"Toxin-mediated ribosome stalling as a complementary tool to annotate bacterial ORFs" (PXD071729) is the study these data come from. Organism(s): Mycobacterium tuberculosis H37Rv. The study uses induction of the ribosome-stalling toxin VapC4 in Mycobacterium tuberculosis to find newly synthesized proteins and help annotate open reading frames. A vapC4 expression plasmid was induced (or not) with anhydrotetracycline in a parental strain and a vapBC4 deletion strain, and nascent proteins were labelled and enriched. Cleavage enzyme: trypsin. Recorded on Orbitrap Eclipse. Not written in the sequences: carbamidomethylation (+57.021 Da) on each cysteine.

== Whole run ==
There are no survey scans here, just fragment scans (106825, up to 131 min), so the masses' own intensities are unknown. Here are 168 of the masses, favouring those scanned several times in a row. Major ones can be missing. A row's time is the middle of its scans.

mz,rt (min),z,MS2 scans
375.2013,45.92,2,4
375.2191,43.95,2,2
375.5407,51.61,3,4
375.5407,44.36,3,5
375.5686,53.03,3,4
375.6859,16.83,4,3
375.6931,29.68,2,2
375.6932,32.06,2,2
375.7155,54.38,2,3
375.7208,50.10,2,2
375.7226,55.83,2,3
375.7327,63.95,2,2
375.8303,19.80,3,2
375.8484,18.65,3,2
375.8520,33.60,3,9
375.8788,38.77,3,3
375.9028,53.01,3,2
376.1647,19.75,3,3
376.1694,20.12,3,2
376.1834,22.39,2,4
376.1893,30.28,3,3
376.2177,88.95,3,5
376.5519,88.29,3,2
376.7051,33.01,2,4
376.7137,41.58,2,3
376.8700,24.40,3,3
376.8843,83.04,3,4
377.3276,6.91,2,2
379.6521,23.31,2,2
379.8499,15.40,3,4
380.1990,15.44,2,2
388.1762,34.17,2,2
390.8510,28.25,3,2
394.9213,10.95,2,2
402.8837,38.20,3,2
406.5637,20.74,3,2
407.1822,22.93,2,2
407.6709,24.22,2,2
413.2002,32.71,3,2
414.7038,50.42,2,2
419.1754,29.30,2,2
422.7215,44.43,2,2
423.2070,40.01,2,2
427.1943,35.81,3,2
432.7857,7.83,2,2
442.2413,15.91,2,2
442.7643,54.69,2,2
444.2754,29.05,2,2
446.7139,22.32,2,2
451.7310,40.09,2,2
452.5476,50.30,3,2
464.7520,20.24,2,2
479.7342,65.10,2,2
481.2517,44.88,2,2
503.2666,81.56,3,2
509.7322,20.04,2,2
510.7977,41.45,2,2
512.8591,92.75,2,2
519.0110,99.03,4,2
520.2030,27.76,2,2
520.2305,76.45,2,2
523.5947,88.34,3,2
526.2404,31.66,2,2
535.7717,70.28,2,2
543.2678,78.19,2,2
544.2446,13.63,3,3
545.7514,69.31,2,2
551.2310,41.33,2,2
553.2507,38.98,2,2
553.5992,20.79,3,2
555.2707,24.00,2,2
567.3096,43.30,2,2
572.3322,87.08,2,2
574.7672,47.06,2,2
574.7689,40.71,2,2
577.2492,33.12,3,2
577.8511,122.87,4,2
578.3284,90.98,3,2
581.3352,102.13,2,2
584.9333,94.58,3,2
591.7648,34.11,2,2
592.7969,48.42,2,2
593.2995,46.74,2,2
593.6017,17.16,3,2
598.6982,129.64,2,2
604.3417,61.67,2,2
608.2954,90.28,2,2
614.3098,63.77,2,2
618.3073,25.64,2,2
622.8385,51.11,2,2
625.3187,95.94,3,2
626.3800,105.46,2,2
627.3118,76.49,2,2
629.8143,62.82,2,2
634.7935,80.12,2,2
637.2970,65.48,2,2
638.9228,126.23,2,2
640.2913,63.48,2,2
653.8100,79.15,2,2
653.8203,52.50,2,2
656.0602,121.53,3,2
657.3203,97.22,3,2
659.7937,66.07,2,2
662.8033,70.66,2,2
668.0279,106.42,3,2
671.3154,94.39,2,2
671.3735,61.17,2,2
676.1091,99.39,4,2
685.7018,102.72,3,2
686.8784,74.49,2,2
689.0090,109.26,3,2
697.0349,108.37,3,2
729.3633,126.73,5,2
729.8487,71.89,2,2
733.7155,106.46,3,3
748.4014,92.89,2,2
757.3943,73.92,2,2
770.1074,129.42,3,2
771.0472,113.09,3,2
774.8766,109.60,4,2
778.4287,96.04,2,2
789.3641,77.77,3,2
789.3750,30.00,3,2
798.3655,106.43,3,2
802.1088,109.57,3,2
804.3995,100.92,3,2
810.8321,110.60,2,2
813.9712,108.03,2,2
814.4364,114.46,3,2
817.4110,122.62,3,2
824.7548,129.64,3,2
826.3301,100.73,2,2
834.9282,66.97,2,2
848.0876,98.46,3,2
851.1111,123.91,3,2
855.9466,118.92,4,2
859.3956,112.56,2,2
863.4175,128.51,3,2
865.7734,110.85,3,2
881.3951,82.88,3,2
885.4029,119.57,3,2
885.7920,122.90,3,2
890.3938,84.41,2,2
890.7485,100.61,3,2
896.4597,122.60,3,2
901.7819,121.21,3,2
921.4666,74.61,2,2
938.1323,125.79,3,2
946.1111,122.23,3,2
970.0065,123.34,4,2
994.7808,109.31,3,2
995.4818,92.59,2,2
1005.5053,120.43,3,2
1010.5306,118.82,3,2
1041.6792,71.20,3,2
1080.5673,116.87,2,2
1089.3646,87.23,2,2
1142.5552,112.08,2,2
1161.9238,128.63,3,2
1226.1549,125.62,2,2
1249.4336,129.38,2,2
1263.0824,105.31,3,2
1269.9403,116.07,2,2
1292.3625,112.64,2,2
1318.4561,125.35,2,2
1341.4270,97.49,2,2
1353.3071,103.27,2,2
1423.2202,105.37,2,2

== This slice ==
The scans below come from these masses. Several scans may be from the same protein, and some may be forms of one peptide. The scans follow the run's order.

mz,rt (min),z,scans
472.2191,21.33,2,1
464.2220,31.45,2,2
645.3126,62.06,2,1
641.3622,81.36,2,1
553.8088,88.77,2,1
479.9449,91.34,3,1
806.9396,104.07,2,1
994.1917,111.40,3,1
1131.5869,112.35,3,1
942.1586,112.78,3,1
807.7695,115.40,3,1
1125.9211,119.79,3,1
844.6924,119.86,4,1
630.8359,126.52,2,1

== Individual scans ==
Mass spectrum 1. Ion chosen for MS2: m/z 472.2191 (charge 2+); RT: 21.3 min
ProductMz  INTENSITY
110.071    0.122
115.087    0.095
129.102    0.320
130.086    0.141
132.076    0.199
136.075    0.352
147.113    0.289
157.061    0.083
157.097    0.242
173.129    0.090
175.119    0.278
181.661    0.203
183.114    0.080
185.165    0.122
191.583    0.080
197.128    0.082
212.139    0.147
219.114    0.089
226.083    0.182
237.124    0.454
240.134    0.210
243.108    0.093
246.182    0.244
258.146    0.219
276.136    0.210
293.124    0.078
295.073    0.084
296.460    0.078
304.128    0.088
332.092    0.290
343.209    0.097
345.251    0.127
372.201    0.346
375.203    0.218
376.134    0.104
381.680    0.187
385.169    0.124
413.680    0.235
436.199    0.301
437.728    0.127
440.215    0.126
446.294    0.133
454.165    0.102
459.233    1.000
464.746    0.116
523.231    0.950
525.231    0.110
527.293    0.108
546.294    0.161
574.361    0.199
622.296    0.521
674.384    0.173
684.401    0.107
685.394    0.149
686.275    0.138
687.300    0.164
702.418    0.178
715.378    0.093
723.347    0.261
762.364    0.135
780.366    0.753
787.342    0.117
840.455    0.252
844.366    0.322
Best match: VGTYSGGM[Oxidation]R
ID confidence: 0.99
Source protein: Doxorubicin resistance ATP-binding protein DrrA (drrA, P9WQL9)
Fragment annotation: 129.10: a2; 136.08: Y immonium; 157.10: b2; 175.12: y1; 240.13: b3-H2O; 258.15: b3; 372.20: y4-CH4SO; 385.17: y7-H2O(2+); 413.68: y8-H2O(2+); 436.20: y4; 459.23: y5-CH4SO; 523.23: y5; 622.30: y6-CH4SO; 723.35: y7-CH4SO; 780.37: y8-CH4SO; 787.34: y7; 844.37: y8

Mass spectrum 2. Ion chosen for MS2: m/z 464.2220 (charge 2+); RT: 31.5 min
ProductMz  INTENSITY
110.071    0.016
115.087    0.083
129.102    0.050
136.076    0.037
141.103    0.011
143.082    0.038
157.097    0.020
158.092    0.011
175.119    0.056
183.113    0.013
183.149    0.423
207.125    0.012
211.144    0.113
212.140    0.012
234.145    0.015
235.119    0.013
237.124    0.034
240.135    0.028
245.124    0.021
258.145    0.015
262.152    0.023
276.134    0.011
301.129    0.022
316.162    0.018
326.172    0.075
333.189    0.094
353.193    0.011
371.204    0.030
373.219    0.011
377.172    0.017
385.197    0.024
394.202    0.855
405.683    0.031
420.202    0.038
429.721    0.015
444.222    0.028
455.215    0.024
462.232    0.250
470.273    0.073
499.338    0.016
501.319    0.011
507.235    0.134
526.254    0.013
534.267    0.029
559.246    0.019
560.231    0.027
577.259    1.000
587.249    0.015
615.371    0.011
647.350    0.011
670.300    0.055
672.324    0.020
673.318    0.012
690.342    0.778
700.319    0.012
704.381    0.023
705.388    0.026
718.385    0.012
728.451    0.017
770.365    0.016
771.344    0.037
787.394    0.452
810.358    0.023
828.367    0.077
Against scan 1, the neutral mass is about 15.99 Da lighter. Recurring here: that scan's b2, b3 and y1. Shifted by that mass: that scan's y4 to 420.20, y5 to 507.24, y7 to 771.34, y8 to 828.37.
Best match: VGTYSGGMR
ID confidence: 0.90
Source protein: Doxorubicin resistance ATP-binding protein DrrA (drrA, P9WQL9)
Fragment annotation: 129.10: a2; 136.08: Y immonium; 157.10: b2; 158.09: y1-NH3; 175.12: y1; 240.14: b3-H2O; 258.15: b3; 377.17: y7-H2O(2+); 405.68: y8-H2O(2+); 420.20: y4; 455.22: precursor-H2O(2+); 507.24: y5; 670.30: y6; 771.34: y7; 810.36: y8-H2O; 828.37: y8

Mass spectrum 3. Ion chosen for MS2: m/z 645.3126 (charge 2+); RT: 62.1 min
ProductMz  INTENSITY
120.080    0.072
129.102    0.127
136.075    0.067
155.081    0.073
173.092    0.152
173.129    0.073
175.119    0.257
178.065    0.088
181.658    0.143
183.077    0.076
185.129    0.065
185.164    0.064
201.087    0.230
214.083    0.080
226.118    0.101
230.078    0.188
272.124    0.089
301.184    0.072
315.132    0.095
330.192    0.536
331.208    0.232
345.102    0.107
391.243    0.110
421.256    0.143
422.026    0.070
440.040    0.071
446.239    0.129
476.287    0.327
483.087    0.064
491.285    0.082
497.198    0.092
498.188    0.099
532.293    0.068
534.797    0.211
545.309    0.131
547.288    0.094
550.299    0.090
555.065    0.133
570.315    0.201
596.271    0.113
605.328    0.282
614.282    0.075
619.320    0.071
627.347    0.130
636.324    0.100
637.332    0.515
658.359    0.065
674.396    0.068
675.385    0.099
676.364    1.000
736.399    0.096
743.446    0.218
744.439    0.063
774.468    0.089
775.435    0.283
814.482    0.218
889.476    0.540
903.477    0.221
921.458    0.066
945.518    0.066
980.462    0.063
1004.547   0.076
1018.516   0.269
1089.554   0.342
Best match: NDDMAVVVN[Deamidated]GVR
ID confidence: 0.99
Source protein: Doxorubicin resistance ATP-binding protein DrrA (drrA, P9WQL9)
Fragment annotation: 175.12: y1; 230.08: b2; 331.21: y3; 345.10: b3; 446.24: y4; 545.31: y5; 627.35: y6-NH3; 743.45: y7; 814.48: y8; 945.52: y9

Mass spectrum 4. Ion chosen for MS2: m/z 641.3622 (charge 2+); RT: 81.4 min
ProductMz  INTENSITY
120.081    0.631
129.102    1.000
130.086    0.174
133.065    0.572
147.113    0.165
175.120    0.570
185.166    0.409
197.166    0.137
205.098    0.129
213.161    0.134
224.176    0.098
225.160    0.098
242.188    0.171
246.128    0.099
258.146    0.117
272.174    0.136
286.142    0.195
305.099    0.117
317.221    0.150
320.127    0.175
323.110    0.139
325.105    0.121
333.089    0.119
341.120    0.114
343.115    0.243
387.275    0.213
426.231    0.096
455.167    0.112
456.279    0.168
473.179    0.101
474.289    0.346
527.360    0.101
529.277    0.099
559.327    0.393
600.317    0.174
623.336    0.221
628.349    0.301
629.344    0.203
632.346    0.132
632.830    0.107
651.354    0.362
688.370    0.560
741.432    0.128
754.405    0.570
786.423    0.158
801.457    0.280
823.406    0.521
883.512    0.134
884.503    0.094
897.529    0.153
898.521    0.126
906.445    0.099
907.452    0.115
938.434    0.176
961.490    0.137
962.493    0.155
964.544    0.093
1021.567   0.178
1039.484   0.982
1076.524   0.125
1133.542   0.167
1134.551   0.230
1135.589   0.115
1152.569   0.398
Best match: GEVIGLLGPNGAGK
ID confidence: 0.90
Source protein: Doxorubicin resistance ATP-binding protein DrrA (drrA, P9WQL9)
Fragment annotation: 129.10: y1-H2O; 130.09: y1-NH3; 147.11: y1; 258.15: a3; 286.14: b3; 600.32: y7; 883.51: y10
Further peaks fit a co-eluting peptide: FGDCLEGDLVR, charge 2, m/z 640.80; its peaks: 175.12: y1; 205.10: b2; 320.13: b3; 387.28: y3; 559.33: y5; 688.37: y6; 801.46: y7; 961.49: y8; 1133.54: y10

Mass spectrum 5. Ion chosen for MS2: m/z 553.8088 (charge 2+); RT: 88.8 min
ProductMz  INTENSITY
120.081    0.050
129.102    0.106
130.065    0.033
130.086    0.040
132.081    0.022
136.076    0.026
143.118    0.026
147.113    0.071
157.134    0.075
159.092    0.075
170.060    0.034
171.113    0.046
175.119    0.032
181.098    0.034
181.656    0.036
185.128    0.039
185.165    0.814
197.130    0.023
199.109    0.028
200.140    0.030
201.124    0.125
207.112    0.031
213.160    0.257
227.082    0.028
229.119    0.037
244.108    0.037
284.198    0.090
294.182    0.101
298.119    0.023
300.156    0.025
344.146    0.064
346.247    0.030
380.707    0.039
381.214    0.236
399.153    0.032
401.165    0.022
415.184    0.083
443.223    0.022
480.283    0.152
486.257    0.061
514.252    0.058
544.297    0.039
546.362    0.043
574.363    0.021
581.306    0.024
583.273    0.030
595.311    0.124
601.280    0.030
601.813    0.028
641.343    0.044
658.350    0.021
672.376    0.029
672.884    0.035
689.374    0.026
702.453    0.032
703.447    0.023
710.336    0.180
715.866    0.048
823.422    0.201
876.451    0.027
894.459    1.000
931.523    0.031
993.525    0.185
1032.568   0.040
Best match: IVALDDVSFK
ID confidence: 0.99
Source protein: Doxorubicin resistance ATP-binding protein DrrA (drrA, P9WQL9)
Fragment annotation: 120.08: F immonium; 129.10: y1-H2O; 130.09: y1-NH3; 143.12: internal VA-CO; 147.11: y1; 157.13: internal AL-CO; 171.11: internal VA; 185.13: internal AL; 185.17: a2; 201.12: internal LD-CO; 213.16: b2; 229.12: internal LD; 284.20: b3; 294.18: y2; 300.16: internal ALD; 344.15: internal LDD; 381.21: y3; 415.18: internal ALDD; 480.28: y4; 595.31: y5; 710.34: y6; 823.42: y7; 876.45: y8-H2O; 894.46: y8; 993.53: y9

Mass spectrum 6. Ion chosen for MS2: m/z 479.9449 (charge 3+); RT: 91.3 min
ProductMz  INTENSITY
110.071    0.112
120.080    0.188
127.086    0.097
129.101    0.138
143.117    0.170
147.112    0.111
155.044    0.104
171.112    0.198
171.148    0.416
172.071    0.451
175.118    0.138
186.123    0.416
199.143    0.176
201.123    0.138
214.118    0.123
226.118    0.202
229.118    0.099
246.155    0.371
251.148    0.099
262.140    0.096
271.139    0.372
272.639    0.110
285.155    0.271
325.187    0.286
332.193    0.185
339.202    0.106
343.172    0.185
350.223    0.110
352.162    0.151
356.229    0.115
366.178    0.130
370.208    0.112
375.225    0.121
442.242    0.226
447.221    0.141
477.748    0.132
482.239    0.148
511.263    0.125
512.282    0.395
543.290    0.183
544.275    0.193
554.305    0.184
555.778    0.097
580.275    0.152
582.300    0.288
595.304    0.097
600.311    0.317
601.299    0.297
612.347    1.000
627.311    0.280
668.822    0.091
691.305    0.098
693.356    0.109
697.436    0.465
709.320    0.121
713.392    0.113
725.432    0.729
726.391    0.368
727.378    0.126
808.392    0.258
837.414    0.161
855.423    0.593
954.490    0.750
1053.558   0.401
Relative to scan 4, the neutral mass is about 156.10 Da heavier. Recurring here: scan 4's y1 and y7. Moved by the same mass: scan 4's b3 to 442.24 (b4 here).
Best match: RGEVIGLLGPNGAGK
ID confidence: 0.99
Source protein: Doxorubicin resistance ATP-binding protein DrrA (drrA, P9WQL9)
Fragment annotation: 129.10: y1-H2O; 147.11: y1; 186.12: y2-H2O; 332.19: y4; 343.17: b3; 442.24: b4; 543.29: y6; 600.31: y7; 612.35: b6; 697.44: a7; 713.39: y8; 725.43: b7
Further peaks fit a co-eluting peptide: LGNVVVEVDHLDK, charge 3, m/z 479.60; its peaks: 171.11: b2; 262.14: y2; 285.16: b3; 375.23: y3; 512.28: y4; 627.31: y5; 855.42: y7; 954.49: y8; 1053.56: y9

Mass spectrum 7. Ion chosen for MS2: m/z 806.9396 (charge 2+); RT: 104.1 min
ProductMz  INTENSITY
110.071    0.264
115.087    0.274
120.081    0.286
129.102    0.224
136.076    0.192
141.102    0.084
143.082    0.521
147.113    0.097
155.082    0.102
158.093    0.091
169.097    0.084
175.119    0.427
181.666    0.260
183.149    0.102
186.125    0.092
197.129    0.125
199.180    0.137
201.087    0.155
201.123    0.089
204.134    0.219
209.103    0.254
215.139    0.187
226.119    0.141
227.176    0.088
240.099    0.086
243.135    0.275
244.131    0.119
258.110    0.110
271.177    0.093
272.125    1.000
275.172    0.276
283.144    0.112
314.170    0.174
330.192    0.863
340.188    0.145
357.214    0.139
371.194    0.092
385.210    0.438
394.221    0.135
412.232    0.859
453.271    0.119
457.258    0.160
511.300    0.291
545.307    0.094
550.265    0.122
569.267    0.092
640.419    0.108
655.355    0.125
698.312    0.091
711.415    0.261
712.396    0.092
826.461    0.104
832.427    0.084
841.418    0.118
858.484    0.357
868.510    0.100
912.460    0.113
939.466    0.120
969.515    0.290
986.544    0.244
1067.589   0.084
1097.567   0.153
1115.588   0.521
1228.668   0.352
Best match: AAELLEQFSLVHAGK
ID confidence: 0.99
Source protein: Doxorubicin resistance ATP-binding protein DrrA (drrA, P9WQL9)
Fragment annotation: 110.07: H immonium; 115.09: a2; 120.08: F immonium; 129.10: y1-H2O; 143.08: b2; 147.11: y1; 186.13: y2-H2O; 199.18: internal LL-CO; 201.09: internal AE; 201.12: internal SL; 204.13: y2; 209.10: internal HA; 215.14: internal EL-CO; 227.18: internal LL; 240.10: internal EQ-H2O; 243.14: internal EL; 244.13: a3; 258.11: internal EQ; 272.13: b3; 275.17: y3; 314.17: internal AEL; 357.21: a4; 371.19: internal LEQ; 385.21: b4; 394.22: y4-H2O; 412.23: y4; 511.30: y5; 711.42: y7; 858.48: y8; 969.52: y9-NH3; 986.54: y9; 1097.57: y10-H2O; 1115.59: y10; 1228.67: y11

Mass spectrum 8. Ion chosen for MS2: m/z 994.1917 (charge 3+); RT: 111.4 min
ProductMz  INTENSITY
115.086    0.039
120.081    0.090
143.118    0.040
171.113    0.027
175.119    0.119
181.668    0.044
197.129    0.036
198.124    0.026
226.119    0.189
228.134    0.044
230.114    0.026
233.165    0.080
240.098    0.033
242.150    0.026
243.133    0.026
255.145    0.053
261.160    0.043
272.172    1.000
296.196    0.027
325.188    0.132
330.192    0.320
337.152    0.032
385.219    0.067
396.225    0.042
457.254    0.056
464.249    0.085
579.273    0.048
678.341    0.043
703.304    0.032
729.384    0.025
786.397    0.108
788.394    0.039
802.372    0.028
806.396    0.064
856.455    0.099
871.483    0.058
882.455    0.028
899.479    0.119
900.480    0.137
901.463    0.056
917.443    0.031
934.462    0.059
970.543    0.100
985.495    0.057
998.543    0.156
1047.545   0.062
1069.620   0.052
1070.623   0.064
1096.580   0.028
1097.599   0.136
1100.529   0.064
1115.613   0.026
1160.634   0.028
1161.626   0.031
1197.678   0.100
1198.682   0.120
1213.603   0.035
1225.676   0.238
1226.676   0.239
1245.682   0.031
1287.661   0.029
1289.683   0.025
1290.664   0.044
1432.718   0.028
Best match: RIDIACGLVVQPQVAFLDEPTTGLDPR
ID confidence: 0.99
Source protein: Doxorubicin resistance ATP-binding protein DrrA (drrA, P9WQL9)
Fragment annotation: 120.08: F immonium; 143.12: internal GL-CO; 171.11: internal GL; 175.12: y1; 198.12: internal QP-CO; 226.12: internal QP; 228.13: internal VQ; 233.17: internal FL-CO; 255.15: y2-NH3; 261.16: internal FL; 272.17: y2; 325.19: internal VQP; 385.22: b3; 396.23: internal PQVA; 729.38: b6; 786.40: b7; 856.46: y8; 871.48: a8; 882.46: b8-NH3; 899.48: b8; 900.48: b8 iso1; 985.50: y9; 998.54: b9; 1069.62: a10; 1070.62: a10 iso1; 1097.60: b10; 1100.53: y10; 1197.68: a11; 1198.68: a11 iso1; 1213.60: y11; 1225.68: b11; 1226.68: b11 iso1; 1289.68: y24-H2O(2+)

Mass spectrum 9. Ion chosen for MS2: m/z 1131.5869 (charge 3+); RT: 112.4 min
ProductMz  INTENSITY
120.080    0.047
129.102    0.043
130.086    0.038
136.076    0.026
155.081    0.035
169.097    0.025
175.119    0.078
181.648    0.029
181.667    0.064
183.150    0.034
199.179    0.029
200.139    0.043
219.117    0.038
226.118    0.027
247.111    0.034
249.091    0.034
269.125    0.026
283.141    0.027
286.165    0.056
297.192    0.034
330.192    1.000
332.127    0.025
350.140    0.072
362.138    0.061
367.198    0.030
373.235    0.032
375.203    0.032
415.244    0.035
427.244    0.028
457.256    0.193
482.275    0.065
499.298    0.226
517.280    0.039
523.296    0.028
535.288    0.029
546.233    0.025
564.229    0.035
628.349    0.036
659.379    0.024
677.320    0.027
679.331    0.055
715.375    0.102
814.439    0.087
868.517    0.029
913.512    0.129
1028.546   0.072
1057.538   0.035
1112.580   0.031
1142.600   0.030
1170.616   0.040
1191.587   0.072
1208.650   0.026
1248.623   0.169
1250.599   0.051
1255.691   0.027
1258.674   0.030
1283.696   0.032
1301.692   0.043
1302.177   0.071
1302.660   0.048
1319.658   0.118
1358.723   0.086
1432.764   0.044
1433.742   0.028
Best match: TTM[Oxidation]VDILSTLTRPDAGSAIIAGYDVVSEPAGVR selected as M+1
ID confidence: 0.90
Source protein: Doxorubicin resistance ATP-binding protein DrrA (drrA, P9WQL9)
Fragment annotation: 136.08: Y immonium; 175.12: y1; 226.12: internal PAG; 332.13: b3-H2O; 350.14: b3; 362.14: internal M[Oxidation]VD; 457.26: y9(2+); 482.28: y5-NH3; 499.30: y5; 546.23: b5-H2O; 564.23: b5; 628.35: y6; 677.32: b6; 715.38: y7; 814.44: y8; 913.51: y9; 1028.55: y10; 1142.60: y23-NH3(2+); 1191.59: y11; 1248.62: y12; 1301.69: y26(2+); 1319.66: y13; 1432.76: y14

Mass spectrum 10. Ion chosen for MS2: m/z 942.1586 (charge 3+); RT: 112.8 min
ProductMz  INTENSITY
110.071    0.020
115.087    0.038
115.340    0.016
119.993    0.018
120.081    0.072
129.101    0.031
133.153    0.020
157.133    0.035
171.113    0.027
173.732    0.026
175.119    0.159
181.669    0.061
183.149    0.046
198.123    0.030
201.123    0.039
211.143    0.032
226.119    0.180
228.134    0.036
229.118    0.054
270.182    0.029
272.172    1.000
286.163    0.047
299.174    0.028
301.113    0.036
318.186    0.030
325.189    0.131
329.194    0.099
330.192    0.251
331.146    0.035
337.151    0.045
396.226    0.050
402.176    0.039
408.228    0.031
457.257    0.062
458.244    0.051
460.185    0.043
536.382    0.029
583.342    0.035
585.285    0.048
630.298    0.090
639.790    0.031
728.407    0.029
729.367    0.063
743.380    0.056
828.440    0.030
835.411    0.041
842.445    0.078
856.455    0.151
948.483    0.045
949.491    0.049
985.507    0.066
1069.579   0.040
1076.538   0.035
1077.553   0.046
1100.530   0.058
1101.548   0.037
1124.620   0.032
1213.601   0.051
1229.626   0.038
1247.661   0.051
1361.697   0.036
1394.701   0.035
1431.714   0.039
Compared with scan 8, the neutral mass is about 156.10 Da lighter. Recurring here: scan 8's y1, y2, y8, y9, y10 and y11. Shifted by that mass: that scan's b3 to 229.12 (b2 here), b7 to 630.30 (b6 here), b8 to 743.38 (b7 here), b9 to 842.45 (b8 here), b11 to 1069.58 (b10 here).
Best match: IDIACGLVVQPQVAFLDEPTTGLDPR
ID confidence: 0.90
Source protein: Doxorubicin resistance ATP-binding protein DrrA (drrA, P9WQL9)
Fragment annotation: 120.08: F immonium; 171.11: internal GL; 175.12: y1; 198.12: internal QP-CO; 201.12: a2; 226.12: internal QP; 228.13: internal VQ; 229.12: b2; 270.18: internal GLV; 272.17: y2; 299.17: internal QVA; 325.19: internal VQP; 331.15: internal CGL; 396.23: internal PQVA; 460.19: internal DIAC; 630.30: b6; 743.38: b7; 842.45: b8; 856.46: y8; 985.51: y9; 1069.58: b10; 1100.53: y10; 1213.60: y11; 1431.71: y13

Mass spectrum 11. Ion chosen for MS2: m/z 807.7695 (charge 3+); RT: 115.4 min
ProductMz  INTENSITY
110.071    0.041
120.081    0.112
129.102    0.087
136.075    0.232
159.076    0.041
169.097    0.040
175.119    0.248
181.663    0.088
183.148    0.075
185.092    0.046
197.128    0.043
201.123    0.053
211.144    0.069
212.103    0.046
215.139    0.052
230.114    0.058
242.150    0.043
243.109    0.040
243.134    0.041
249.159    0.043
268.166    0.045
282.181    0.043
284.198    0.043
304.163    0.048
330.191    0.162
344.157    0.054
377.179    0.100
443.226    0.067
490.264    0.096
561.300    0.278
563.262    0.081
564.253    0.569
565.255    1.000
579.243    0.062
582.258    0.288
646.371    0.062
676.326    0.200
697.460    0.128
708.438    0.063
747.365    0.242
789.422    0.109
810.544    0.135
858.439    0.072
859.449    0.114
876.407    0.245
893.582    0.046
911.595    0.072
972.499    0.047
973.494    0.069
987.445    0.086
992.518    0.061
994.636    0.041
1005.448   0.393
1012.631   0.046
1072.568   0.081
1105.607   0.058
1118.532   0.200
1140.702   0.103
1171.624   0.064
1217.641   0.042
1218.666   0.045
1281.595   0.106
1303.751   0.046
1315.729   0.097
Best match: KLGIATLLTTQYLEEADALSDR
ID confidence: 0.99
Source protein: Doxorubicin resistance ATP-binding protein DrrA (drrA, P9WQL9)
Fragment annotation: 136.08: Y immonium; 175.12: y1; 197.13: internal TL-H2O; 201.12: internal LS; 212.10: internal TQ-H2O; 215.14: internal TL; 230.11: internal TQ; 242.15: internal GIA; 243.13: internal LE; 282.18: b3-NH3; 284.20: internal LGI; 377.18: y3; 490.26: y4; 561.30: y5; 676.33: y6; 697.46: b7; 747.37: y7; 810.54: b8; 876.41: y8; 893.58: b9-H2O; 911.60: b9; 987.45: y9-H2O; 994.64: b10-H2O; 1005.45: y9; 1012.63: b10; 1118.53: y10; 1140.70: b11; 1281.60: y11; 1303.75: b12

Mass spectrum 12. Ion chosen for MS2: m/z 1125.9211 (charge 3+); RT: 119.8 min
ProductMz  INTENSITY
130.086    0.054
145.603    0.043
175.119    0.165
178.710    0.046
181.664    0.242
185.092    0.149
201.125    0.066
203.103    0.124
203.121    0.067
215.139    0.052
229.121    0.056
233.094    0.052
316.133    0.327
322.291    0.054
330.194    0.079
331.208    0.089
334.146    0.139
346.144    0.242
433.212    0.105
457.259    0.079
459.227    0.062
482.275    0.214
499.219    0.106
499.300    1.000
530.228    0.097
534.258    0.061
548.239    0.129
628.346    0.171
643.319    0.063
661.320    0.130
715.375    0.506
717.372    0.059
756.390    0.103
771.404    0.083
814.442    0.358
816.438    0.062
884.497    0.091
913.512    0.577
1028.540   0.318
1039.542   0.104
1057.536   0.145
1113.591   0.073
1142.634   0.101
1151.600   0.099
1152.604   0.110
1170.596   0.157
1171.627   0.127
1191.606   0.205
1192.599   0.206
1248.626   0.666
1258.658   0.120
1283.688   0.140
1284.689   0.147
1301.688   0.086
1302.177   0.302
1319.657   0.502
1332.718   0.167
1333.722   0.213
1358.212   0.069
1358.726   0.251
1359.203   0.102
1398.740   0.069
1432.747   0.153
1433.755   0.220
Best match: TTMVDILSTLTRPDAGSAIIAGYDVVSEPAGVR
ID confidence: 0.99
Source protein: Doxorubicin resistance ATP-binding protein DrrA (drrA, P9WQL9)
Fragment annotation: 175.12: y1; 185.09: b2-H2O; 201.13: internal LS; 203.10: b2; 215.14: internal TL; 233.09: internal TM; 316.13: b3-H2O; 331.21: y3; 334.15: b3; 346.14: internal MVD; 433.21: b4; 457.26: y9(2+); 459.23: internal MVDI; 482.28: y5-NH3; 499.22: internal PDAGSA; 499.30: y5; 530.23: b5-H2O; 548.24: b5; 628.35: y6; 643.32: b6-H2O; 661.32: b6; 715.38: y7; 756.39: b7-H2O; 814.44: y8; 913.51: y9; 1028.54: y10; 1191.61: y11; 1192.60: y11 iso1; 1248.63: y12; 1301.69: y26(2+); 1319.66: y13; 1332.72: b12; 1333.72: b12 iso1; 1358.21: y27(2+); 1432.75: y14; 1433.76: y14 iso1

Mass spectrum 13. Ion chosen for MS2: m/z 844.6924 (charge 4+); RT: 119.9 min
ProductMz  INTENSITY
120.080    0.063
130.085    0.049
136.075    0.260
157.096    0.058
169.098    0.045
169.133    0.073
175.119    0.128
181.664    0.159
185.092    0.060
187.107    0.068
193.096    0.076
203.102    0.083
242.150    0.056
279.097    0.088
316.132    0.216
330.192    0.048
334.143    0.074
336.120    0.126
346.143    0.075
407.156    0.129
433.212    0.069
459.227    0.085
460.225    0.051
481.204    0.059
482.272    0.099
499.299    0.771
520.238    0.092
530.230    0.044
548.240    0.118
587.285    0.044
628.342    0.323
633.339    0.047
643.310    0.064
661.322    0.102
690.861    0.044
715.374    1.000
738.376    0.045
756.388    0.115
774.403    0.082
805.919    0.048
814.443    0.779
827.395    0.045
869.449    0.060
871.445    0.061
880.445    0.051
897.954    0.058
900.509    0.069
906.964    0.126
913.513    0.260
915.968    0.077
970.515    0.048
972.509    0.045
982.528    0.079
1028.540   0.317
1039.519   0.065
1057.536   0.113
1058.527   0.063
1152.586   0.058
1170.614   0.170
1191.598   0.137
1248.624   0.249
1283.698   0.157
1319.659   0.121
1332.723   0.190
The same neutral mass as scan 12, in a different charge state and at about the same time. Recurring here: scan 12's y6, y7, y8, y9, y10, y11, y12 and y13.
Best match: TTMVDILSTLTRPDAGSAIIAGYDVVSEPAGVR
ID confidence: 0.99
Source protein: Doxorubicin resistance ATP-binding protein DrrA (drrA, P9WQL9)
Fragment annotation: 136.08: Y immonium; 157.10: internal GV; 169.10: internal PA; 175.12: y1; 185.09: b2-H2O; 187.11: internal VS; 203.10: b2; 242.15: internal IAG; 279.10: internal YD; 316.13: b3-H2O; 334.14: b3; 336.12: internal GYD; 346.14: internal MVD; 407.16: internal AGYD; 433.21: b4; 459.23: internal MVDI; 482.27: y5-NH3; 499.30: y5; 530.23: b5-H2O; 548.24: b5; 628.34: y6; 643.31: b6-H2O; 661.32: b6; 715.37: y7; 774.40: b7; 814.44: y8; 871.45: b17-H2O(2+); 880.45: b17(2+); 906.96: b18-H2O(2+); 913.51: y9; 915.97: b18(2+); 972.51: b19(2+); 1028.54: y10; 1191.60: y11; 1248.62: y12; 1319.66: y13; 1332.72: b12

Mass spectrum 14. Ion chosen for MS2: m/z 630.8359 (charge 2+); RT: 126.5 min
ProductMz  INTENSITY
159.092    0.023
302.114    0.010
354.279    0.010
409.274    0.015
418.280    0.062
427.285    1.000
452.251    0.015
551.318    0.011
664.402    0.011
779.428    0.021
Best match: [Gln->pyro-Glu]-QAIWDLVASFK
ID confidence: 0.90
Source protein: Doxorubicin resistance ATP-binding protein DrrA (drrA, P9WQL9)
Fragment annotation: 159.09: W immonium; 452.25: y4; 551.32: y5; 664.40: y6; 779.43: y7

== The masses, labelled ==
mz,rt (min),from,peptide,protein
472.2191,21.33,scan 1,VGTYSGGM[Oxidation]R,drrA
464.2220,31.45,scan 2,VGTYSGGMR,drrA
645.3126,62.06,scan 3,NDDMAVVVN[Deamidated]GVR,drrA
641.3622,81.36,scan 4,GEVIGLLGPNGAGK,drrA
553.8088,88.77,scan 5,IVALDDVSFK,drrA
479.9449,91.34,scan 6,RGEVIGLLGPNGAGK,drrA
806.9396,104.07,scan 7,AAELLEQFSLVHAGK,drrA
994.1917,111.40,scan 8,RIDIACGLVVQPQVAFLDEPTTGLDPR,drrA
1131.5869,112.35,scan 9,TTM[Oxidation]VDILSTLTRPDAGSAIIAGYDVVSEPAGVR selected as M+1,drrA
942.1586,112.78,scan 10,IDIACGLVVQPQVAFLDEPTTGLDPR,drrA
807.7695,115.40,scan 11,KLGIATLLTTQYLEEADALSDR,drrA
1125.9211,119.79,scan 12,TTMVDILSTLTRPDAGSAIIAGYDVVSEPAGVR,drrA
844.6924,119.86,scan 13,TTMVDILSTLTRPDAGSAIIAGYDVVSEPAGVR,drrA
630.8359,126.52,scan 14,[Gln->pyro-Glu]-QAIWDLVASFK,drrA

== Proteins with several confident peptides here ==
- Scans 1, 2, 3, 4, 5, 6, 7, 8, 9, 10, 11, 12, 13 and 14: 11 peptides of Doxorubicin resistance ATP-binding protein DrrA (drrA, P9WQL9). These scans cover residues 3-14, 22-31, 34-81, 121-135, 138-146, 148-174 and 177-209 of its 331 residues.